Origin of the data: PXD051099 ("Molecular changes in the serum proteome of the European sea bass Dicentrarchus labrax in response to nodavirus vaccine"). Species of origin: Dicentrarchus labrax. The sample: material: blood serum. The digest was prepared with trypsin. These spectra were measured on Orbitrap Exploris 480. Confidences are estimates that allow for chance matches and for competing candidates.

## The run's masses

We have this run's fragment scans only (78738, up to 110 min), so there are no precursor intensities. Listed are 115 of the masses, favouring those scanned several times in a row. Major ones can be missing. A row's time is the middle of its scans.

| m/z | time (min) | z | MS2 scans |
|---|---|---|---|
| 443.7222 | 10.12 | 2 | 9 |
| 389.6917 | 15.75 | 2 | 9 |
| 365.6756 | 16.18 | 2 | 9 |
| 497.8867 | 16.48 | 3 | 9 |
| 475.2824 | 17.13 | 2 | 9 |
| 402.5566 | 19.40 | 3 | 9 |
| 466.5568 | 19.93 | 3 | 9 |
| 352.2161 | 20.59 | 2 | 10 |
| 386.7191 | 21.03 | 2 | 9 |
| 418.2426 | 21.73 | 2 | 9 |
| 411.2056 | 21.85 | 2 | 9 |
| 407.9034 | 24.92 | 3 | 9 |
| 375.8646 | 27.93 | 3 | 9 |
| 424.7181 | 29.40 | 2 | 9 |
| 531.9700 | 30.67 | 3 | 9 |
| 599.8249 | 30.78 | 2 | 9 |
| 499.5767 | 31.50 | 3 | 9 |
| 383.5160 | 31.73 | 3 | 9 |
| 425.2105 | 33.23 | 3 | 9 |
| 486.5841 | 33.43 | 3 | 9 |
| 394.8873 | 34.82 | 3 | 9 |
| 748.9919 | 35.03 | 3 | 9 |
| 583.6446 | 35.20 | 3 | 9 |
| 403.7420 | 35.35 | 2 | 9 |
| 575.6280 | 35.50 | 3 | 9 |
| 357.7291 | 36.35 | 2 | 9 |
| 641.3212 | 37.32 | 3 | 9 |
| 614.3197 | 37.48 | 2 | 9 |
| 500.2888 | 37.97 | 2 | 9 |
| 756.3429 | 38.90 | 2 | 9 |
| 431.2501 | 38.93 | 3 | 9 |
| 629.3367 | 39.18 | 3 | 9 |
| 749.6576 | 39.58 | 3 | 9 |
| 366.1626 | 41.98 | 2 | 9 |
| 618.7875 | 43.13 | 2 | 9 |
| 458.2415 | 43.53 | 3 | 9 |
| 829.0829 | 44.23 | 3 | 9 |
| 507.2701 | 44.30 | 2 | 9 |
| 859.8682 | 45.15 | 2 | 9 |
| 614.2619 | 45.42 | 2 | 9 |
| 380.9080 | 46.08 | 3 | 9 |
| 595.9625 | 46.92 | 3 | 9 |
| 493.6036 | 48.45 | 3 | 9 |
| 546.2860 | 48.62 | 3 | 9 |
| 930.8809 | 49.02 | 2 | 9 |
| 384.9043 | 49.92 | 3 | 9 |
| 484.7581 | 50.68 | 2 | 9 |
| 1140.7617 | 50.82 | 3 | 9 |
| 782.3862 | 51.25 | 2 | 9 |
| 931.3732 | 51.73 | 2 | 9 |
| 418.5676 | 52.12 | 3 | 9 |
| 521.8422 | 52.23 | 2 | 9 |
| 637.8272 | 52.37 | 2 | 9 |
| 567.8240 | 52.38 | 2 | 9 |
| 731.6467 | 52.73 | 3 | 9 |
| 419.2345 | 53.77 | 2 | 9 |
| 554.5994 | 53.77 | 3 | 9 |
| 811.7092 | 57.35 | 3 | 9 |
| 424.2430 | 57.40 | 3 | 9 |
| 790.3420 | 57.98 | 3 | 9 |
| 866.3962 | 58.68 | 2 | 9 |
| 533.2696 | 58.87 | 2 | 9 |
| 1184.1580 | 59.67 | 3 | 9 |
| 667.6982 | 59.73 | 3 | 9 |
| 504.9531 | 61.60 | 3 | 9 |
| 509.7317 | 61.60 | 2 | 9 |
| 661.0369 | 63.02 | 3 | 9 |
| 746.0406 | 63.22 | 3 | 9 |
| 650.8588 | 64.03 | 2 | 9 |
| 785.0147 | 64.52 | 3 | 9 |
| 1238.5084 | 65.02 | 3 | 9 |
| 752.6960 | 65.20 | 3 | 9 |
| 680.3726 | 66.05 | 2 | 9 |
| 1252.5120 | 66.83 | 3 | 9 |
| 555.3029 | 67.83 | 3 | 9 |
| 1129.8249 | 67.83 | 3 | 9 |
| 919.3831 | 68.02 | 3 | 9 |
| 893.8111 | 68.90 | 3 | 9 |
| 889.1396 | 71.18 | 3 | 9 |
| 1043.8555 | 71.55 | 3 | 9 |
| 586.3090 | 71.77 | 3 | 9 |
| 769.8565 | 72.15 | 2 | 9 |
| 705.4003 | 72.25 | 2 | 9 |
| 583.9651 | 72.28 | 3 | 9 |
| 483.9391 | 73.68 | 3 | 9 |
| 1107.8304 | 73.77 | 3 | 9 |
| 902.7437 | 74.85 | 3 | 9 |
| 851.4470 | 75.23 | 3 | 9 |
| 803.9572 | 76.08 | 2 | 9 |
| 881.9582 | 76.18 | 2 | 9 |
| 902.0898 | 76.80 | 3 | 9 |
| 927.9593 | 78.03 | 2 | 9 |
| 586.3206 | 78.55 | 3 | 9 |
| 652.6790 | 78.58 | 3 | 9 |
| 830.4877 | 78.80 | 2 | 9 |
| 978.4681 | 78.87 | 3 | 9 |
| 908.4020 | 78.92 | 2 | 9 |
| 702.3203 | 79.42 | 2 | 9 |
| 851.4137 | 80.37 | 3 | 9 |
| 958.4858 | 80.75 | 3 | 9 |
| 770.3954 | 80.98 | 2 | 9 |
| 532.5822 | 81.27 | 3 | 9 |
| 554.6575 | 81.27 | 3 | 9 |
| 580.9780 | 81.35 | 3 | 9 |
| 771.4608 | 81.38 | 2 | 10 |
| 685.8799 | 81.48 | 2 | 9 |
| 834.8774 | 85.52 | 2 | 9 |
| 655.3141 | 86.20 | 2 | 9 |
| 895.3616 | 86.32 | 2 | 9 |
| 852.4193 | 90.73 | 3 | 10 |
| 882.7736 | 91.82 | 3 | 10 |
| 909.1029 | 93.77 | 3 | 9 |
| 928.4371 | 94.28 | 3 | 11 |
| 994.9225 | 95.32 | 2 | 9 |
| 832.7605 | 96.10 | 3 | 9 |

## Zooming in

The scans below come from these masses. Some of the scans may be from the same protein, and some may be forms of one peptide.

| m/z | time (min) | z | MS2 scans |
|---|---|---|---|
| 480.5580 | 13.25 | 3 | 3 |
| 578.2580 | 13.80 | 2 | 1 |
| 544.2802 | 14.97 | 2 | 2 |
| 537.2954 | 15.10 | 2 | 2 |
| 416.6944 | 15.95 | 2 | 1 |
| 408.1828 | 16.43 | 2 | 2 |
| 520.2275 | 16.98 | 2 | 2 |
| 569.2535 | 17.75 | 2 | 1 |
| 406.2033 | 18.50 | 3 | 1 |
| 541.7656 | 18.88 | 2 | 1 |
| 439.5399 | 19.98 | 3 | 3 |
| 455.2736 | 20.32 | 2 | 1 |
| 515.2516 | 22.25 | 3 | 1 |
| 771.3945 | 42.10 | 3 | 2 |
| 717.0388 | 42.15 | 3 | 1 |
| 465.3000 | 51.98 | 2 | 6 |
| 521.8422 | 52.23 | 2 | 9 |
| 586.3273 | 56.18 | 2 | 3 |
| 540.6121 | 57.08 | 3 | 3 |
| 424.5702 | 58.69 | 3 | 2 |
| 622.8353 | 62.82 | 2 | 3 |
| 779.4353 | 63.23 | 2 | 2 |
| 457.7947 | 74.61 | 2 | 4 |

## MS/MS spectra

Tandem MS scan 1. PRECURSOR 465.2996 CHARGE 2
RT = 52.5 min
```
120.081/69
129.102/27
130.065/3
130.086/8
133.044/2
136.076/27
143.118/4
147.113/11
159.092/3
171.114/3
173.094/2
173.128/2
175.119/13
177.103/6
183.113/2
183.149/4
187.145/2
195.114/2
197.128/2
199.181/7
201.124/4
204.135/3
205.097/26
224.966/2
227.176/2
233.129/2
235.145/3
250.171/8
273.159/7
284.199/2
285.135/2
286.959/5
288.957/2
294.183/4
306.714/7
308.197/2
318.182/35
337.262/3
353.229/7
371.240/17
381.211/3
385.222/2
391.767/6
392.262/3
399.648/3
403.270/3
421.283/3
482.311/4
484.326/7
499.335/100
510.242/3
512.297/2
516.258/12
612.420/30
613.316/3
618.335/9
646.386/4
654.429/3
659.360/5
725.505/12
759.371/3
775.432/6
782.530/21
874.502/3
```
Proposed peptide: FGLLPVRK
ID confidence: firm
Explained peaks: 147.11 y1 +K | 499.34 y4 +PVR | 250.17 y4++ | 612.42 y5 +L | 306.71 y5++ | 725.51 y6 +L | 782.53 y7 +G | 391.77 y7++ | 205.10 b2 +FG | 318.18 b3 +L | 129.10 y1-H2O | 130.09 y1-NH3 | 482.31 y4-NH3 | 177.10 a2 | 143.12 GL-CO internal | 171.11 GL internal | 197.13 PV internal | 199.18 LL-CO internal | 227.18 LL internal | 284.20 GLL internal | 353.23 PVR internal | 120.08 immonium F

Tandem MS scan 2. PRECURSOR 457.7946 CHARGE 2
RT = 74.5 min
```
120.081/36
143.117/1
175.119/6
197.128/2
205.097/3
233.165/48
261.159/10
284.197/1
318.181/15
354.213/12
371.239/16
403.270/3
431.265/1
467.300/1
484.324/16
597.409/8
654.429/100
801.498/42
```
Proposed peptide: IFGLLPVR
ID confidence: firm
Explained peaks: 175.12 y1 +R | 371.24 y3 +PV | 484.32 y4 +L | 597.41 y5 +L | 654.43 y6 +G | 801.50 y7 +F | 261.16 b2 +IF | 318.18 b3 +G | 431.27 b4 +L | 354.21 y3-NH3 | 467.30 y4-NH3 | 233.17 a2 | 403.27 a4 | 197.13 PV internal | 205.10 FG internal | 284.20 GLL internal | 120.08 immonium F

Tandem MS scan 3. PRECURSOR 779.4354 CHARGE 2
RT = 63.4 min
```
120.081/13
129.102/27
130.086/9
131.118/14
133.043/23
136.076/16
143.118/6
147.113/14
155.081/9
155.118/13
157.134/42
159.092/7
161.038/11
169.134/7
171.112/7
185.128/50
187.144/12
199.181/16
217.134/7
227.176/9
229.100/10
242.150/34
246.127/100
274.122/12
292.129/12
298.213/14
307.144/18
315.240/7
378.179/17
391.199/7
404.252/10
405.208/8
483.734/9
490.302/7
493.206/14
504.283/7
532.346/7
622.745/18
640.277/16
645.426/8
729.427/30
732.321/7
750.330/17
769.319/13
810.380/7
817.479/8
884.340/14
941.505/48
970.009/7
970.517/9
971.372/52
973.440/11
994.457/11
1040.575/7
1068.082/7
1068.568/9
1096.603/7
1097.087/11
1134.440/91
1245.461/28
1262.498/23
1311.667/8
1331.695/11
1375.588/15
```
Proposed peptide: ILSGFVPDPESLKR
ID confidence: good
Explained peaks: 729.43 y6 | 941.51 y8 +PD | 1040.58 y9 +V | 1331.70 y12 +SGF | 227.18 b2 +IL | 199.18 a2 | 120.08 immonium F
Probably co-isolated: ALLQYSDEFDAC[+57.0215]K, 2+, precursor 780.36. Ions: 147.11 y1 | 185.13 b2 | 298.21 b3 | 307.14 y2 | 378.18 y3 | 493.21 y4 | 640.28 y5 | 769.32 y6 | 971.37 y8 | 1134.44 y9 | 1262.50 y10 | 1375.59 y11

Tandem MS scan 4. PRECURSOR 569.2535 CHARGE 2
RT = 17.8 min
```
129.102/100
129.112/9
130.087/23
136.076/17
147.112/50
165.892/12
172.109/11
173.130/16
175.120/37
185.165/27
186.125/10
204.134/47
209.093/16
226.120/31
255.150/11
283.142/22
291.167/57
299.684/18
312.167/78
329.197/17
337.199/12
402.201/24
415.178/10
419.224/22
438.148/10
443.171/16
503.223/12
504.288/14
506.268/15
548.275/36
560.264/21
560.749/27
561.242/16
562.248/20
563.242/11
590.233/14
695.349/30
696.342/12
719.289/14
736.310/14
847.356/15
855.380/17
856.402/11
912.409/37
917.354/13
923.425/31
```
Proposed peptide: KN[-17.0265]GC[+57.0215]FEQSGK
ID confidence: fair
Explained peaks: 147.11 y1 +K | 204.13 y2 +G | 291.17 y3 +S | 419.22 y4 +Q | 548.28 y5 +E | 695.35 y6 +F | 855.38 y7 +C[+57.0215] | 912.41 y8 +G | 226.12 b2 +KN[-17.0265] | 283.14 b3 +G | 443.17 b4 +C[+57.0215] | 590.23 b5 +F | 719.29 b6 +E | 847.36 b7 +Q | 129.10 y1-H2O | 130.09 y1-NH3 | 186.13 y2-H2O | 402.20 y4-NH3 | 209.09 b2-NH3 | 415.18 b7-H2O++ | 917.35 b8-NH3 | 255.15 a3 | 562.25 a5 | 560.75 p-NH3++

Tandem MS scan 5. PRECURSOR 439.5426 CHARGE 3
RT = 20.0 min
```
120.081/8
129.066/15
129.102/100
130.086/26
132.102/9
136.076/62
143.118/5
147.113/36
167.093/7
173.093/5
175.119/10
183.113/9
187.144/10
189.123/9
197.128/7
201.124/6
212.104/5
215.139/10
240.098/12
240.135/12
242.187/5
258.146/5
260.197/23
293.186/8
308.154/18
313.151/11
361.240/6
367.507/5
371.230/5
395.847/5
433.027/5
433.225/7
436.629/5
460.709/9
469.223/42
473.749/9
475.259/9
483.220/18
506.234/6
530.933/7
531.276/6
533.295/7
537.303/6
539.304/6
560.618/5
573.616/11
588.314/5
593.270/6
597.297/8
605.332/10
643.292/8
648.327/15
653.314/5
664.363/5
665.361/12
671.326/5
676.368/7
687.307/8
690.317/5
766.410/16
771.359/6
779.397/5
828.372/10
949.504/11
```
Proposed peptide: GREYHQGHYGL
ID confidence: fair
Explained peaks: 132.10 y1 +L | 189.12 y2 +G | 506.23 b4 | 643.29 b5 +H | 771.36 b6 +Q | 828.37 b7 +G | 483.22 b8++ +H | 593.27 b10++ +YG | 313.15 b5-H2O++ | 136.08 immonium Y

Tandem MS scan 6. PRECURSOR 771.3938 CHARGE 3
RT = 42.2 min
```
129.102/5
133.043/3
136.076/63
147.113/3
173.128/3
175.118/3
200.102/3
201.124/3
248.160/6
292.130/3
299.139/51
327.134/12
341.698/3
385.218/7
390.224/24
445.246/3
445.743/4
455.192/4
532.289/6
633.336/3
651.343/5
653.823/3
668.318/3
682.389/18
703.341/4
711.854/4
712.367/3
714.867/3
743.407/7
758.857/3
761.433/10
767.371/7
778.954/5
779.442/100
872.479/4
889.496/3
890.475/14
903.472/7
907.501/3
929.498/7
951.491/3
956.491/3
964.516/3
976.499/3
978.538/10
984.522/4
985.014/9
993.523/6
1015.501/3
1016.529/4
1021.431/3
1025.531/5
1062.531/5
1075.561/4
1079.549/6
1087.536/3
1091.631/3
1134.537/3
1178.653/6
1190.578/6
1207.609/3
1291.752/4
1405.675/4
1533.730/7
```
Proposed peptide: YYQDADHKLSLAQPPSLHTK
ID confidence: firm
Explained peaks: 147.11 y1 +K | 248.16 y2 +T | 385.22 y3 +H | 682.39 y6 +PSL | 341.70 y6++ | 779.44 y7 +P | 390.22 y7++ | 907.50 y8 +Q | 978.54 y9 +A | 1178.65 y11 +SL | 778.95 y14++ +HKL | 929.50 y17++ +DAD | 993.52 y18++ +Q | 327.13 b2 +YY | 455.19 b3 +Q | 1021.43 b8 | 1405.68 b12 | 703.34 b12++ | 1533.73 b13 +Q | 767.37 b13++ | 129.10 y1-H2O | 761.43 y7-H2O | 889.50 y8-H2O | 890.48 y8-NH3 | 445.25 y8-H2O++ | 445.74 y8-NH3++ | 984.52 y18-H2O++ | 985.01 y18-NH3++ | 758.86 b13-NH3++ | 299.14 a2 | 173.13 LS-CO internal | 200.10 AQ internal | 201.12 LS internal | 292.13 YQ internal | 532.29 PPSLH internal | 633.34 PPSLHT internal | 136.08 immonium Y

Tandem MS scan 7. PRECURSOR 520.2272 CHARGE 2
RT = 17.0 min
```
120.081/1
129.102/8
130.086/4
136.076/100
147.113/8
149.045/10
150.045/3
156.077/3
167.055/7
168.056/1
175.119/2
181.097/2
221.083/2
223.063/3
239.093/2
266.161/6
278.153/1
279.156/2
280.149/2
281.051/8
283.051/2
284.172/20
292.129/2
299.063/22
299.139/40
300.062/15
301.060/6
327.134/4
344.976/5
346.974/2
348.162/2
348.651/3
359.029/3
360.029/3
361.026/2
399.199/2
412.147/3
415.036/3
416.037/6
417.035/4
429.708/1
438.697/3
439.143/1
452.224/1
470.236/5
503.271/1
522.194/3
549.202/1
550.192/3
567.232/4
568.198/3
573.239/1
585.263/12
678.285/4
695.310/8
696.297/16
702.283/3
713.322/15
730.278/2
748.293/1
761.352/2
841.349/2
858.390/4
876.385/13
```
Proposed peptide: YYQDADHK
ID confidence: firm
Explained peaks: 147.11 y1 +K | 284.17 y2 +H | 399.20 y3 +D | 470.24 y4 +A | 585.26 y5 +D | 713.32 y6 +Q | 876.39 y7 +Y | 438.70 y7++ | 327.13 b2 +YY | 129.10 y1-H2O | 130.09 y1-NH3 | 266.16 y2-H2O | 452.22 y4-H2O | 695.31 y6-H2O | 696.30 y6-NH3 | 348.16 y6-H2O++ | 348.65 y6-NH3++ | 299.14 a2 | 292.13 YQ internal | 136.08 immonium Y

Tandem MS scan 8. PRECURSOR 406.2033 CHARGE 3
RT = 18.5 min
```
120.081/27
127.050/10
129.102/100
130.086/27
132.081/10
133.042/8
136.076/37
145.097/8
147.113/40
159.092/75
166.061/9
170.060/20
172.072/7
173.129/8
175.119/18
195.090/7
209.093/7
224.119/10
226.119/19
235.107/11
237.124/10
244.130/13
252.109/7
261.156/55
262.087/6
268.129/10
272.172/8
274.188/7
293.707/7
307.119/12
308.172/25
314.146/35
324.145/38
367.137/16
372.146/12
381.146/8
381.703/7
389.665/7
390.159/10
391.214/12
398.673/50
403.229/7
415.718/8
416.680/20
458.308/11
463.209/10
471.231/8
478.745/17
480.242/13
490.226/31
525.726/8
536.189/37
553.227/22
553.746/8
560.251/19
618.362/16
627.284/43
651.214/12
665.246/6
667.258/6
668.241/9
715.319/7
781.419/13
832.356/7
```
Proposed peptide: GNTYYSKEVR
ID confidence: good
Explained peaks: 175.12 y1 +R | 274.19 y2 +V | 403.23 y3 +E | 618.36 y5 +SK | 781.42 y6 +Y | 391.21 y6++ | 172.07 b2 +GN | 463.21 b8-H2O++ | 136.08 immonium Y

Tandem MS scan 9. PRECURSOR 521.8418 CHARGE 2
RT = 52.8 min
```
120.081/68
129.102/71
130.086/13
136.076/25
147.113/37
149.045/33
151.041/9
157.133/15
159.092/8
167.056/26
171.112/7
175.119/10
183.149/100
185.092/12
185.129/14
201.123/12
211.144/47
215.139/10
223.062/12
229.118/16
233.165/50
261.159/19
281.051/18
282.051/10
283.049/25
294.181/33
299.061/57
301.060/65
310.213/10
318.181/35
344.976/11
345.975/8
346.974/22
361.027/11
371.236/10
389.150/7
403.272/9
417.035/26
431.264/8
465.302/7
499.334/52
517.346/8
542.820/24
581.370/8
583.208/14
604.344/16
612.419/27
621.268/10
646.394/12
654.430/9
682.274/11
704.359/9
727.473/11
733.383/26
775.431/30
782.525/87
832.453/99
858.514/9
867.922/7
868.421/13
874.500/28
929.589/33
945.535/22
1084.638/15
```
Against scan 1, the neutral mass is about 113.08 Da heavier. The peaks in common include scan 1's y1, y4, y5 and y7. Moved by the same mass: that scan's b2 to 318.18 (b3 here), b3 to 431.26 (b4 here).
Proposed peptide: IFGLLPVRK
ID confidence: firm
Explained peaks: 147.11 y1 +K | 499.33 y4 +PVR | 612.42 y5 +L | 782.53 y7 +GL | 929.59 y8 +F | 465.30 y8++ | 261.16 b2 +IF | 318.18 b3 +G | 431.26 b4 +L | 129.10 y1-H2O | 130.09 y1-NH3 | 233.17 a2 | 403.27 a4 | 310.21 LPV internal | 120.08 immonium F

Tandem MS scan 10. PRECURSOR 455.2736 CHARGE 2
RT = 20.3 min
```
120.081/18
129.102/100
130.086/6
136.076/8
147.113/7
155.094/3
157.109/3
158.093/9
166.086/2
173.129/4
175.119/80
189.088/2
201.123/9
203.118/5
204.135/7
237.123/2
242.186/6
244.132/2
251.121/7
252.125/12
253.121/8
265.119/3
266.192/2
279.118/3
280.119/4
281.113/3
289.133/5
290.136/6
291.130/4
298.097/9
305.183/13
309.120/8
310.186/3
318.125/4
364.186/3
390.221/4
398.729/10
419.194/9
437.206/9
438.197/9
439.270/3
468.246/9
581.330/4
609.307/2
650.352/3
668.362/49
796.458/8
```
Proposed peptide: LKSLYTGK
ID confidence: firm
Explained peaks: 147.11 y1 +K | 204.14 y2 +G | 305.18 y3 +T | 468.25 y4 +Y | 581.33 y5 +L | 668.36 y6 +S | 796.46 y7 +K | 398.73 y7++ | 242.19 b2 +LK | 129.10 y1-H2O | 130.09 y1-NH3 | 650.35 y6-H2O | 390.22 y7-NH3++ | 364.19 SLY internal | 136.08 immonium Y

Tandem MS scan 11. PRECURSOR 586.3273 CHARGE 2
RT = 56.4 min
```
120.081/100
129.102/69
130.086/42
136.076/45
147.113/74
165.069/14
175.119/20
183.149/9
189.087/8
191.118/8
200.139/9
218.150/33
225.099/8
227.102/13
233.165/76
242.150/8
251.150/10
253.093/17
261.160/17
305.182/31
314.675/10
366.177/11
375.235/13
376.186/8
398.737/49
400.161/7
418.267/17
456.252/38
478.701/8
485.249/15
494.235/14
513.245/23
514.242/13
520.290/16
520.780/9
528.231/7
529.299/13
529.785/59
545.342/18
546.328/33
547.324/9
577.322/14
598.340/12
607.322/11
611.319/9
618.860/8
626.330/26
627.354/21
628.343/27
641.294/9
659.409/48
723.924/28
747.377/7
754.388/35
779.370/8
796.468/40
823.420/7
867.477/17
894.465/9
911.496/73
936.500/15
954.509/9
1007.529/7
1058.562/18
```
Proposed peptide: LFDHLQLSAK
ID confidence: firm
Explained peaks: 147.11 y1 +K | 218.15 y2 +A | 305.18 y3 +S | 418.27 y4 +L | 546.33 y5 +Q | 659.41 y6 +L | 796.47 y7 +H | 398.74 y7++ | 911.50 y8 +D | 456.25 y8++ | 1058.56 y9 +F | 529.79 y9++ | 261.16 b2 +LF | 376.19 b3 +D | 513.25 b4 +H | 626.33 b5 +L | 754.39 b6 +Q | 867.48 b7 +L | 954.51 b8 +S | 129.10 y1-H2O | 130.09 y1-NH3 | 200.14 y2-H2O | 529.30 y5-NH3 | 894.47 y8-NH3 | 520.78 y9-H2O++ | 936.50 b8-H2O | 1007.53 b9-H2O | 233.17 a2 | 485.25 a4 | 577.32 p-H2O++ | 225.10 DH-CO internal | 242.15 LQ internal | 251.15 HL internal | 253.09 DH internal | 366.18 DHL internal | 400.16 FDH internal | 494.24 DHLQ internal | 120.08 immonium F

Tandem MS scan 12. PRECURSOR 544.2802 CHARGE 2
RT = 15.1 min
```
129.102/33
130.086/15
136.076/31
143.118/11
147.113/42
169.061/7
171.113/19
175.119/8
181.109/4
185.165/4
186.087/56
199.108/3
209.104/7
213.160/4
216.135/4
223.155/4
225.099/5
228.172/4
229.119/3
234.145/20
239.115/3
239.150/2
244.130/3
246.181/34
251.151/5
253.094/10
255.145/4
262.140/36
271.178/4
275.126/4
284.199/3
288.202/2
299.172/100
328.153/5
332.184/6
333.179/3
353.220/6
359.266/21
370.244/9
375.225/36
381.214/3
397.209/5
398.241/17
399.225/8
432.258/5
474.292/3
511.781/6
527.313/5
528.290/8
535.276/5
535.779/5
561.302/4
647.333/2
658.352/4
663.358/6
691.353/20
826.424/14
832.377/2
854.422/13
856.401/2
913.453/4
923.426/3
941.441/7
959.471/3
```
Proposed peptide: VRGNTYYSK
ID confidence: firm
Explained peaks: 147.11 y1 +K | 234.15 y2 +S | 397.21 y3 +Y | 528.29 b5 | 691.35 b6 +Y | 854.42 b7 +Y | 941.44 b8 +S | 129.10 y1-H2O | 130.09 y1-NH3 | 216.14 y2-H2O | 239.15 b2-NH3 | 663.36 a6 | 826.42 a7 | 913.45 a8 | 535.28 p-H2O++ | 136.08 immonium Y | 535.78 p-H2O++ isotope

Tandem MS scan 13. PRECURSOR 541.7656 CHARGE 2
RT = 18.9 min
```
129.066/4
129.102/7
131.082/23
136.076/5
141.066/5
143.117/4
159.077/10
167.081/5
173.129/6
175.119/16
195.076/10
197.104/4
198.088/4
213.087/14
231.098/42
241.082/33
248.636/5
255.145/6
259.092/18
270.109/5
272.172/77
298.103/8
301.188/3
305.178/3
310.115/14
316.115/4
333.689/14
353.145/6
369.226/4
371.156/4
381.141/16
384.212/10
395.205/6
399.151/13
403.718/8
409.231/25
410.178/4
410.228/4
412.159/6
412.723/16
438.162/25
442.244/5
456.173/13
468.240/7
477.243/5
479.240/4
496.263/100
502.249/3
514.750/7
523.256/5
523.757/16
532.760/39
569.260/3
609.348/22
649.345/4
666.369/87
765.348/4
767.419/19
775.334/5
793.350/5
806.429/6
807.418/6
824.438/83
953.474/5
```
Proposed peptide: EEGTGISHPR
ID confidence: firm
Explained peaks: 175.12 y1 +R | 272.17 y2 +P | 409.23 y3 +H | 496.26 y4 +S | 609.35 y5 +I | 305.18 y5++ | 666.37 y6 +G | 333.69 y6++ | 767.42 y7 +T | 384.21 y7++ | 824.44 y8 +G | 412.72 y8++ | 953.47 y9 +E | 477.24 y9++ | 259.09 b2 +EE | 316.12 b3 +G | 255.15 y2-NH3 | 479.24 y4-NH3 | 649.35 y6-NH3 | 806.43 y8-H2O | 807.42 y8-NH3 | 403.72 y8-H2O++ | 468.24 y9-H2O++ | 241.08 b2-H2O | 298.10 b3-H2O | 399.15 b4-H2O | 456.17 b5-H2O | 569.26 b6-H2O | 793.35 b8-H2O | 231.10 a2 | 532.76 p-H2O++ | 131.08 GT-CO internal | 141.07 GT-H2O internal | 159.08 GT internal | 395.21 GISH internal

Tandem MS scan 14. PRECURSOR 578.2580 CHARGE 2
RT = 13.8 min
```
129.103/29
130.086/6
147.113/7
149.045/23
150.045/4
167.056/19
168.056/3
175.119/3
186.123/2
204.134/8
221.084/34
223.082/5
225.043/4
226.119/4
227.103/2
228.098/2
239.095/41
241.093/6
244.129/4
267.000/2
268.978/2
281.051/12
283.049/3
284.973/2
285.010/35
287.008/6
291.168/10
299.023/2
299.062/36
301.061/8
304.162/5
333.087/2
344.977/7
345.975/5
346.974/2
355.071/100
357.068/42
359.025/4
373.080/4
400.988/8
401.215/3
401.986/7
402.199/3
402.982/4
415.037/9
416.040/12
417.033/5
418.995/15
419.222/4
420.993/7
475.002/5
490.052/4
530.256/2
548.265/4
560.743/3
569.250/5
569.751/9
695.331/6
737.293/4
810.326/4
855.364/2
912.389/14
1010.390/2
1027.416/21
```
Proposed peptide: KN[+0.9840]GC[+57.0215]FEQSGK
ID confidence: firm
Explained peaks: 147.11 y1 +K | 204.13 y2 +G | 291.17 y3 +S | 419.22 y4 +Q | 548.27 y5 +E | 695.33 y6 +F | 855.36 y7 +C[+57.0215] | 912.39 y8 +G | 1027.42 y9 +N[+0.9840] | 244.13 b2 +KN[+0.9840] | 737.29 b6 | 129.10 y1-H2O | 130.09 y1-NH3 | 186.12 y2-H2O | 401.22 y4-H2O | 402.20 y4-NH3 | 530.26 y5-H2O | 1010.39 y9-NH3 | 226.12 b2-H2O | 227.10 b2-NH3 | 569.25 p-H2O++ | 569.75 p-NH3++

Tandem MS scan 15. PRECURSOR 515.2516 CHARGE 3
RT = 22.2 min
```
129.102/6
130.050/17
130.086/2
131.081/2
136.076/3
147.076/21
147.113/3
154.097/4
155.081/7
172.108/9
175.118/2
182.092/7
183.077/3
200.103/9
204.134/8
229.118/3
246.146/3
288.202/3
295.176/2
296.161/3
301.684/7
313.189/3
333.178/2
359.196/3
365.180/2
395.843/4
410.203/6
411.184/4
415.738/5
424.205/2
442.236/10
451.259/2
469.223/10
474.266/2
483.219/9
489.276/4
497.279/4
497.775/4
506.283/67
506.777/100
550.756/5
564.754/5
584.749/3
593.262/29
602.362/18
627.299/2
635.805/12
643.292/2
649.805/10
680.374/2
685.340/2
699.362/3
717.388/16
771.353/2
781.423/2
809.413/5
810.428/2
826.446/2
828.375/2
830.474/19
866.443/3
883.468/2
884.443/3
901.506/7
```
Proposed peptide: GREYHQGHYGLVQ
ID confidence: firm
Explained peaks: 147.08 y1 +Q | 246.15 y2 +V | 643.29 b5 | 771.35 b6 +Q | 828.38 b7 +G | 483.22 b8++ +H | 564.75 b9++ +Y | 593.26 b10++ +G | 649.81 b11++ +L | 130.05 y1-NH3 | 229.12 y2-NH3 | 584.75 b10-NH3++ | 136.08 immonium Y

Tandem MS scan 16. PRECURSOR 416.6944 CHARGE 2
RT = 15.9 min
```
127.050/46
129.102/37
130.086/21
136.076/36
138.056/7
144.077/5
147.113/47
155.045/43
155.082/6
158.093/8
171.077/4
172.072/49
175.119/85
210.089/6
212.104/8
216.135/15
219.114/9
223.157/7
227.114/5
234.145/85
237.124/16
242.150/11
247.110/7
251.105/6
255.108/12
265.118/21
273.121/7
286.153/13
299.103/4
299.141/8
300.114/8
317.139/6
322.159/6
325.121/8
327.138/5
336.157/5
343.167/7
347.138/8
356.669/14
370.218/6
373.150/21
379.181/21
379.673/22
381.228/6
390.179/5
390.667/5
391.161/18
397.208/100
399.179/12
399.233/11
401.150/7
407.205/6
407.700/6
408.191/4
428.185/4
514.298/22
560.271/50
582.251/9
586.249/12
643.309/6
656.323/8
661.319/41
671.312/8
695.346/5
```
Relative to scan 12, the neutral mass is about 255.17 Da lighter. Recurring here: scan 12's y1, y2 and y3. Shifted by that mass: scan 12's b5 to 273.12 (b3 here).
Proposed peptide: GNTYYSK
ID confidence: firm
Explained peaks: 147.11 y1 +K | 234.15 y2 +S | 397.21 y3 +Y | 560.27 y4 +Y | 661.32 y5 +T | 172.07 b2 +GN | 273.12 b3 +T | 129.10 y1-H2O | 130.09 y1-NH3 | 216.14 y2-H2O | 643.31 y5-H2O | 322.16 y5-H2O++ | 379.18 y6-H2O++ | 379.67 y6-NH3++ | 155.05 b2-NH3 | 255.11 b3-H2O | 144.08 a2 | 237.12 TY-CO internal | 247.11 TY-H2O internal | 265.12 TY internal | 428.19 TYY internal | 136.08 immonium Y

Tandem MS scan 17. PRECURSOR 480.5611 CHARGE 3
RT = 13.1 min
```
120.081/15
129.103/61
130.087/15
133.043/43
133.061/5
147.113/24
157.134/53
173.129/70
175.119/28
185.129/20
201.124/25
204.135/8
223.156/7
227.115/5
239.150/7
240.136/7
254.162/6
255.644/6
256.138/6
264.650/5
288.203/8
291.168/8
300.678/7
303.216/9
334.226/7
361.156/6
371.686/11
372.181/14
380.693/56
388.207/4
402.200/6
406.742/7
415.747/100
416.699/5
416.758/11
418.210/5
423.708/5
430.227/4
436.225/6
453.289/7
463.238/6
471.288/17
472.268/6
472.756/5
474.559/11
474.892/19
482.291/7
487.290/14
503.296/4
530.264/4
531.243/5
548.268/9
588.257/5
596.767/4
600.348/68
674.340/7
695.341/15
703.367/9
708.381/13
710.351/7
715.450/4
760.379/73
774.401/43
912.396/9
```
Relative to scan 14, the neutral mass is about 284.16 Da heavier. Shared peaks include that scan's y1, y2, y3, y5, y6 and y8.
Proposed peptide: QRKN[+0.9840]GC[+57.0215]FEQSGK
ID confidence: good
Explained peaks: 147.11 y1 +K | 204.14 y2 +G | 291.17 y3 +S | 548.27 y5 +EQ | 695.34 y6 +F | 912.40 y8 +GC[+57.0215] | 264.65 b4++ | 129.10 y1-H2O | 130.09 y1-NH3 | 402.20 y4-NH3 | 530.26 y5-H2O | 531.24 y5-NH3 | 255.64 b4-H2O++ | 256.14 b4-NH3++ | 474.56 p-H2O+++ | 474.89 p-NH3+++ | 120.08 immonium F | 133.04 immonium C(cam)

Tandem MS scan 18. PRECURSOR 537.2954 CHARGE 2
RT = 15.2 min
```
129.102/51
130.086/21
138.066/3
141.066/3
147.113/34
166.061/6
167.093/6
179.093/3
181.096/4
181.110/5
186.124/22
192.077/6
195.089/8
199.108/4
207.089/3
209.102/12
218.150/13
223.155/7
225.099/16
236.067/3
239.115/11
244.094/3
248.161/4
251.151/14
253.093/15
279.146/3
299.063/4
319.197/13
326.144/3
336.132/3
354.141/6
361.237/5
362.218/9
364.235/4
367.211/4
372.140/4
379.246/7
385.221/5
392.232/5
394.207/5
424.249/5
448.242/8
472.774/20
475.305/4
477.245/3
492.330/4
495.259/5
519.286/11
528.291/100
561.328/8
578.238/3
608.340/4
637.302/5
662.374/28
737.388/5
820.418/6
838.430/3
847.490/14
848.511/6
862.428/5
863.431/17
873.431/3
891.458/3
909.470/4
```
Proposed peptide: EPGKTLETAK
ID confidence: firm
Explained peaks: 147.11 y1 +K | 218.15 y2 +A | 319.20 y3 +T | 448.24 y4 +E | 561.33 y5 +L | 662.37 y6 +T | 847.49 y8 +GK | 424.25 y8++ | 472.77 y9++ +P | 129.10 y1-H2O | 130.09 y1-NH3 | 394.21 b4-H2O | 495.26 b5-H2O | 608.34 b6-H2O | 737.39 b7-H2O | 838.43 b8-H2O | 909.47 b9-H2O | 199.11 a2 | 528.29 p-H2O++ | 186.12 GK internal

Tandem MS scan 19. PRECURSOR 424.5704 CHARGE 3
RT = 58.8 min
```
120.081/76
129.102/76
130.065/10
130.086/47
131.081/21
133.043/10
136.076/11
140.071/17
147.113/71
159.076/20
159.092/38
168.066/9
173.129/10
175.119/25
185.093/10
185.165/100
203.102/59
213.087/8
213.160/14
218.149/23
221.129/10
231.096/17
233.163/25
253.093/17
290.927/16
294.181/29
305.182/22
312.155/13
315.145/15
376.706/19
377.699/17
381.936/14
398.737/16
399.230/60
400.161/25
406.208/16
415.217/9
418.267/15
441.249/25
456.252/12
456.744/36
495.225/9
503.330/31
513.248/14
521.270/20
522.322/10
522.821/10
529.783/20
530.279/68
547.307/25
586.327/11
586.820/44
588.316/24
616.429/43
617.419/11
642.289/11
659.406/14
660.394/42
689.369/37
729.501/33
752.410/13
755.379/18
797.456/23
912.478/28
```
Against scan 11, the neutral mass is about 100.05 Da heavier. Shared peaks include that scan's y1, y2, y3 and y4.
Proposed peptide: VLFDHLQ[+0.9840]LSAK
ID confidence: firm
Explained peaks: 147.11 y1 +K | 218.15 y2 +A | 305.18 y3 +S | 418.27 y4 +L | 547.31 y5 +Q[+0.9840] | 660.39 y6 +L | 797.46 y7 +H | 399.23 y7++ | 912.48 y8 +D | 456.74 y8++ | 530.28 y9++ +F | 586.82 y10++ +L | 213.16 b2 +VL | 129.10 y1-H2O | 130.09 y1-NH3 | 521.27 y9-H2O++ | 185.17 a2 | 131.08 SA-CO internal | 159.08 SA internal | 253.09 DH internal | 400.16 FDH internal | 513.25 LFDH internal | 120.08 immonium F

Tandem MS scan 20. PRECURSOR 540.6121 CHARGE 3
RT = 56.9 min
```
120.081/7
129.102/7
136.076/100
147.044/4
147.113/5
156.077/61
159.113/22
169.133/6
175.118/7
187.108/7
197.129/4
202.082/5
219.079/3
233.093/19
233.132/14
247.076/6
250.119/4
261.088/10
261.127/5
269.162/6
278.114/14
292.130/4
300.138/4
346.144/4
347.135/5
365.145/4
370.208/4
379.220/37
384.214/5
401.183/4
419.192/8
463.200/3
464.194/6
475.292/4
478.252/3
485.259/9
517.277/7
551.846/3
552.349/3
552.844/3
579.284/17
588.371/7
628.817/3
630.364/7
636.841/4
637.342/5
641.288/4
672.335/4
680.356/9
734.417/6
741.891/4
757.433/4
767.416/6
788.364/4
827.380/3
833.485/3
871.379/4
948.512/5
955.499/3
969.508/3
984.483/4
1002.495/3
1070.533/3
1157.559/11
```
Proposed peptide: M[+15.9949]LSGFVPDPESLRR
ID confidence: good
Explained peaks: 175.12 y1 +R | 757.43 y6 | 379.22 y6++ | 969.51 y8 +PD | 485.26 y8++ | 636.84 y11++ +GFV | 680.36 y12++ +S | 261.13 b2 +M[+15.9949]L | 197.13 b2-CH4SO | 233.13 a2 | 120.08 immonium F | 637.34 y11++ isotope

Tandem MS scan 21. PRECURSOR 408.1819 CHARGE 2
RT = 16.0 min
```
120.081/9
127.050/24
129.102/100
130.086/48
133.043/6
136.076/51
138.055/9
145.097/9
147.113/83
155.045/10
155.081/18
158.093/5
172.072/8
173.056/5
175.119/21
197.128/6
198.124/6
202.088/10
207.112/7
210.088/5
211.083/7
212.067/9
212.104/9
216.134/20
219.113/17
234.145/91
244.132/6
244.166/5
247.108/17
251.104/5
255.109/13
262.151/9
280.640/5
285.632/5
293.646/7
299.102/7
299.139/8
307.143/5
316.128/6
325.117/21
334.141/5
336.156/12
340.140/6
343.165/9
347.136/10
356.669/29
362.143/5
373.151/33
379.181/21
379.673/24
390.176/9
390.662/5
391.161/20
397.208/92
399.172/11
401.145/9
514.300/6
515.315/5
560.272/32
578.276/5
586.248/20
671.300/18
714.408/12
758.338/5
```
Compared with scan 16, the neutral mass is about 17.02 Da lighter. Shared peaks include scan 16's y1, y2, y3 and y4. Shifted by that mass: that scan's b2 to 155.05.
Proposed peptide: GN[-17.0265]TYYSK
ID confidence: fair
Explained peaks: 147.11 y1 +K | 234.15 y2 +S | 397.21 y3 +Y | 560.27 y4 +Y | 280.64 y4++ | 758.34 y6 +N[-17.0265]T | 379.67 y6++ | 155.05 b2 +GN[-17.0265] | 129.10 y1-H2O | 130.09 y1-NH3 | 216.13 y2-H2O | 401.15 b4-H2O | 127.05 a2 | 251.10 YS internal | 136.08 immonium Y

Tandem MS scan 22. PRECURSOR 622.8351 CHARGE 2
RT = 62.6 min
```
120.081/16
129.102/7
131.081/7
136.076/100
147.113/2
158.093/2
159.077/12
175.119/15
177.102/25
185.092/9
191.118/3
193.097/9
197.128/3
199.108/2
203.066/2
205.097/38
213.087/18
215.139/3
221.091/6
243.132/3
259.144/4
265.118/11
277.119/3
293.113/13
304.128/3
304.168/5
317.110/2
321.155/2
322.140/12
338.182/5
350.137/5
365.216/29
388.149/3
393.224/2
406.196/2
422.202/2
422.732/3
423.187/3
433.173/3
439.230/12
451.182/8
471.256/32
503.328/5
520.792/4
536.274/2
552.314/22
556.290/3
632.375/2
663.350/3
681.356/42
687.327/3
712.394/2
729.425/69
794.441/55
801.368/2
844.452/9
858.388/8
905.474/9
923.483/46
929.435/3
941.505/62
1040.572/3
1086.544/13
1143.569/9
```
Against scan 3, the neutral mass is about 313.20 Da lighter. Shared peaks include that scan's y6, y8 and y9.
Proposed peptide: GFVPDPESLKR
ID confidence: firm
Explained peaks: 175.12 y1 +R | 503.33 y4 +SLK | 632.38 y5 +E | 729.43 y6 +P | 365.22 y6++ | 844.45 y7 +D | 422.73 y7++ | 941.51 y8 +P | 471.26 y8++ | 1040.57 y9 +V | 520.79 y9++ | 205.10 b2 +GF | 304.17 b3 +V | 158.09 y1-NH3 | 712.39 y6-NH3 | 177.10 a2 | 185.09 PD-CO internal | 197.13 VP internal | 213.09 PD internal | 120.08 immonium F

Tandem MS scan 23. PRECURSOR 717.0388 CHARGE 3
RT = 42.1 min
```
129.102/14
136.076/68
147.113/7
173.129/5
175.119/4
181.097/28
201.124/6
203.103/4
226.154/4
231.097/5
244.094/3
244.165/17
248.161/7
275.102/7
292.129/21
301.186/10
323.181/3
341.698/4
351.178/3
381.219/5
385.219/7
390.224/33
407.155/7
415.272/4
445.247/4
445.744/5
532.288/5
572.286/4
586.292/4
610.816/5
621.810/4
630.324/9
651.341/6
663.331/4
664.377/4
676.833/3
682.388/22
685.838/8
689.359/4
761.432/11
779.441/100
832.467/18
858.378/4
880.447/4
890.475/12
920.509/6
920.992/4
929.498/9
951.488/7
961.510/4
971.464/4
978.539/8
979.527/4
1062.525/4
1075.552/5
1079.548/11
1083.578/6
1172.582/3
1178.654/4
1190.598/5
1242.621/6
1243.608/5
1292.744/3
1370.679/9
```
Relative to scan 6, the neutral mass is about 163.07 Da lighter. Recurring here: scan 6's y3, y6, y6++, y7, y7++, y9, y11 and y17++. Moved by the same mass, divided by the ion's charge: that scan's b3 to 292.13 (b2 here), b8 to 858.38 (b7 here), b12 to 1242.62 (b11 here), b12++ to 621.81 (b11++ here), b13 to 1370.68 (b12 here).
Proposed peptide: YQDADHKLSLAQPPSLHTK
ID confidence: firm
Explained peaks: 147.11 y1 +K | 248.16 y2 +T | 385.22 y3 +H | 682.39 y6 +PSL | 341.70 y6++ | 779.44 y7 +P | 390.22 y7++ | 978.54 y9 +AQ | 1178.65 y11 +SL | 929.50 y17++ | 292.13 b2 +YQ | 407.16 b3 +D | 858.38 b7 | 971.46 b8 +L | 586.29 b10++ +SL | 1242.62 b11 +A | 621.81 b11++ | 1370.68 b12 +Q | 685.84 b12++ | 951.49 b17++ | 129.10 y1-H2O | 664.38 y6-H2O | 761.43 y7-H2O | 381.22 y7-H2O++ | 890.48 y8-NH3 | 445.25 y8-H2O++ | 445.74 y8-NH3++ | 961.51 y9-NH3 | 920.99 y17-NH3++ | 275.10 b2-NH3 | 676.83 b12-H2O++ | 173.13 LS-CO internal | 201.12 LS internal | 244.09 QD internal | 532.29 PPSLH internal | 136.08 immonium Y

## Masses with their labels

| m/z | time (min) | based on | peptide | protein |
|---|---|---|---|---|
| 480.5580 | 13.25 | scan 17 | QRKN[+0.9840]GC[+57.0215]FEQSGK | a variant or close relative of Alpha-2-macroglobulin (A0A8P4G730) |
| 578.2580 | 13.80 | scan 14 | KN[+0.9840]GC[+57.0215]FEQSGK | a variant or close relative of Alpha-2-macroglobulin (A0A8P4G730) |
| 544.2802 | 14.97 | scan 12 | VRGNTYYSK | a variant or close relative of Alpha-2-macroglobulin (A0A8P4G730) |
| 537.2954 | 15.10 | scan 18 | EPGKTLETAK | a variant or close relative of Alpha-2-macroglobulin (A0A8P4G730) |
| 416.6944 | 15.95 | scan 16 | GNTYYSK | a variant or close relative of Alpha-2-macroglobulin (A0A8P4G730) |
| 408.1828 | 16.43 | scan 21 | GN[-17.0265]TYYSK (uncertain) | a variant or close relative of Alpha-2-macroglobulin (A0A8P4G730), if the peptide is right |
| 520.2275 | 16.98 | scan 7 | YYQDADHK | a variant or close relative of Alpha-2-macroglobulin (A0A8P4G730) |
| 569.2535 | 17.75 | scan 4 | KN[-17.0265]GC[+57.0215]FEQSGK (uncertain) | a variant or close relative of Alpha-2-macroglobulin (A0A8P4G730), if the peptide is right |
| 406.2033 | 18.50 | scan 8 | GNTYYSKEVR | a variant or close relative of Alpha-2-macroglobulin (A0A8P4G730) |
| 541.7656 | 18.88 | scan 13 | EEGTGISHPR | a variant or close relative of Alpha-2-macroglobulin (A0A8P4G730) |
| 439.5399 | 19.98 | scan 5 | GREYHQGHYGL (uncertain) | a variant or close relative of Alpha-2-macroglobulin (A0A8P4G730), if the peptide is right |
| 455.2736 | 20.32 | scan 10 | LKSLYTGK | a variant or close relative of Alpha-2-macroglobulin (A0A8P4G730) |
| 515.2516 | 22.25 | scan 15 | GREYHQGHYGLVQ | a variant or close relative of Alpha-2-macroglobulin (A0A8P4G730) |
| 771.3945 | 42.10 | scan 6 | YYQDADHKLSLAQPPSLHTK | a variant or close relative of Alpha-2-macroglobulin (A0A8P4G730) |
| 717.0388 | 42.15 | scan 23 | YQDADHKLSLAQPPSLHTK | a variant or close relative of Alpha-2-macroglobulin (A0A8P4G730) |
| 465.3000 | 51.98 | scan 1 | FGLLPVRK | a variant or close relative of Alpha-2-macroglobulin (A0A8P4G730) |
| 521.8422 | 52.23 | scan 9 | IFGLLPVRK | a variant or close relative of Alpha-2-macroglobulin (A0A8P4G730) |
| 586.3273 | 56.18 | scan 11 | LFDHLQLSAK | a variant or close relative of Alpha-2-macroglobulin (A0A8P4G730) |
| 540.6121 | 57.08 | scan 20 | M[+15.9949]LSGFVPDPESLRR | a variant or close relative of Alpha-2-macroglobulin (A0A8P4G730) |
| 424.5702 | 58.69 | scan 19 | VLFDHLQ[+0.9840]LSAK | a variant or close relative of Alpha-2-macroglobulin (A0A8P4G730) |
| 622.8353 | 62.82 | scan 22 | GFVPDPESLKR | a variant or close relative of Alpha-2-macroglobulin (A0A8P4G730) |
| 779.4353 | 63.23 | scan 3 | ILSGFVPDPESLKR | a variant or close relative of Alpha-2-macroglobulin (A0A8P4G730) |
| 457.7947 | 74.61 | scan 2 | IFGLLPVR | a variant or close relative of Alpha-2-macroglobulin (A0A8P4G730) |

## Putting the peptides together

- Scans 1, 2, 3, 6, 7, 8, 9, 10, 11, 12, 13, 14, 15, 16, 17, 18, 19, 20, 22 and 23: 20 peptides of Alpha-2-macroglobulin (LOC127362165, A0A8P4G730) or of its close relatives. Scans 4, 5 and 21 may belong here too.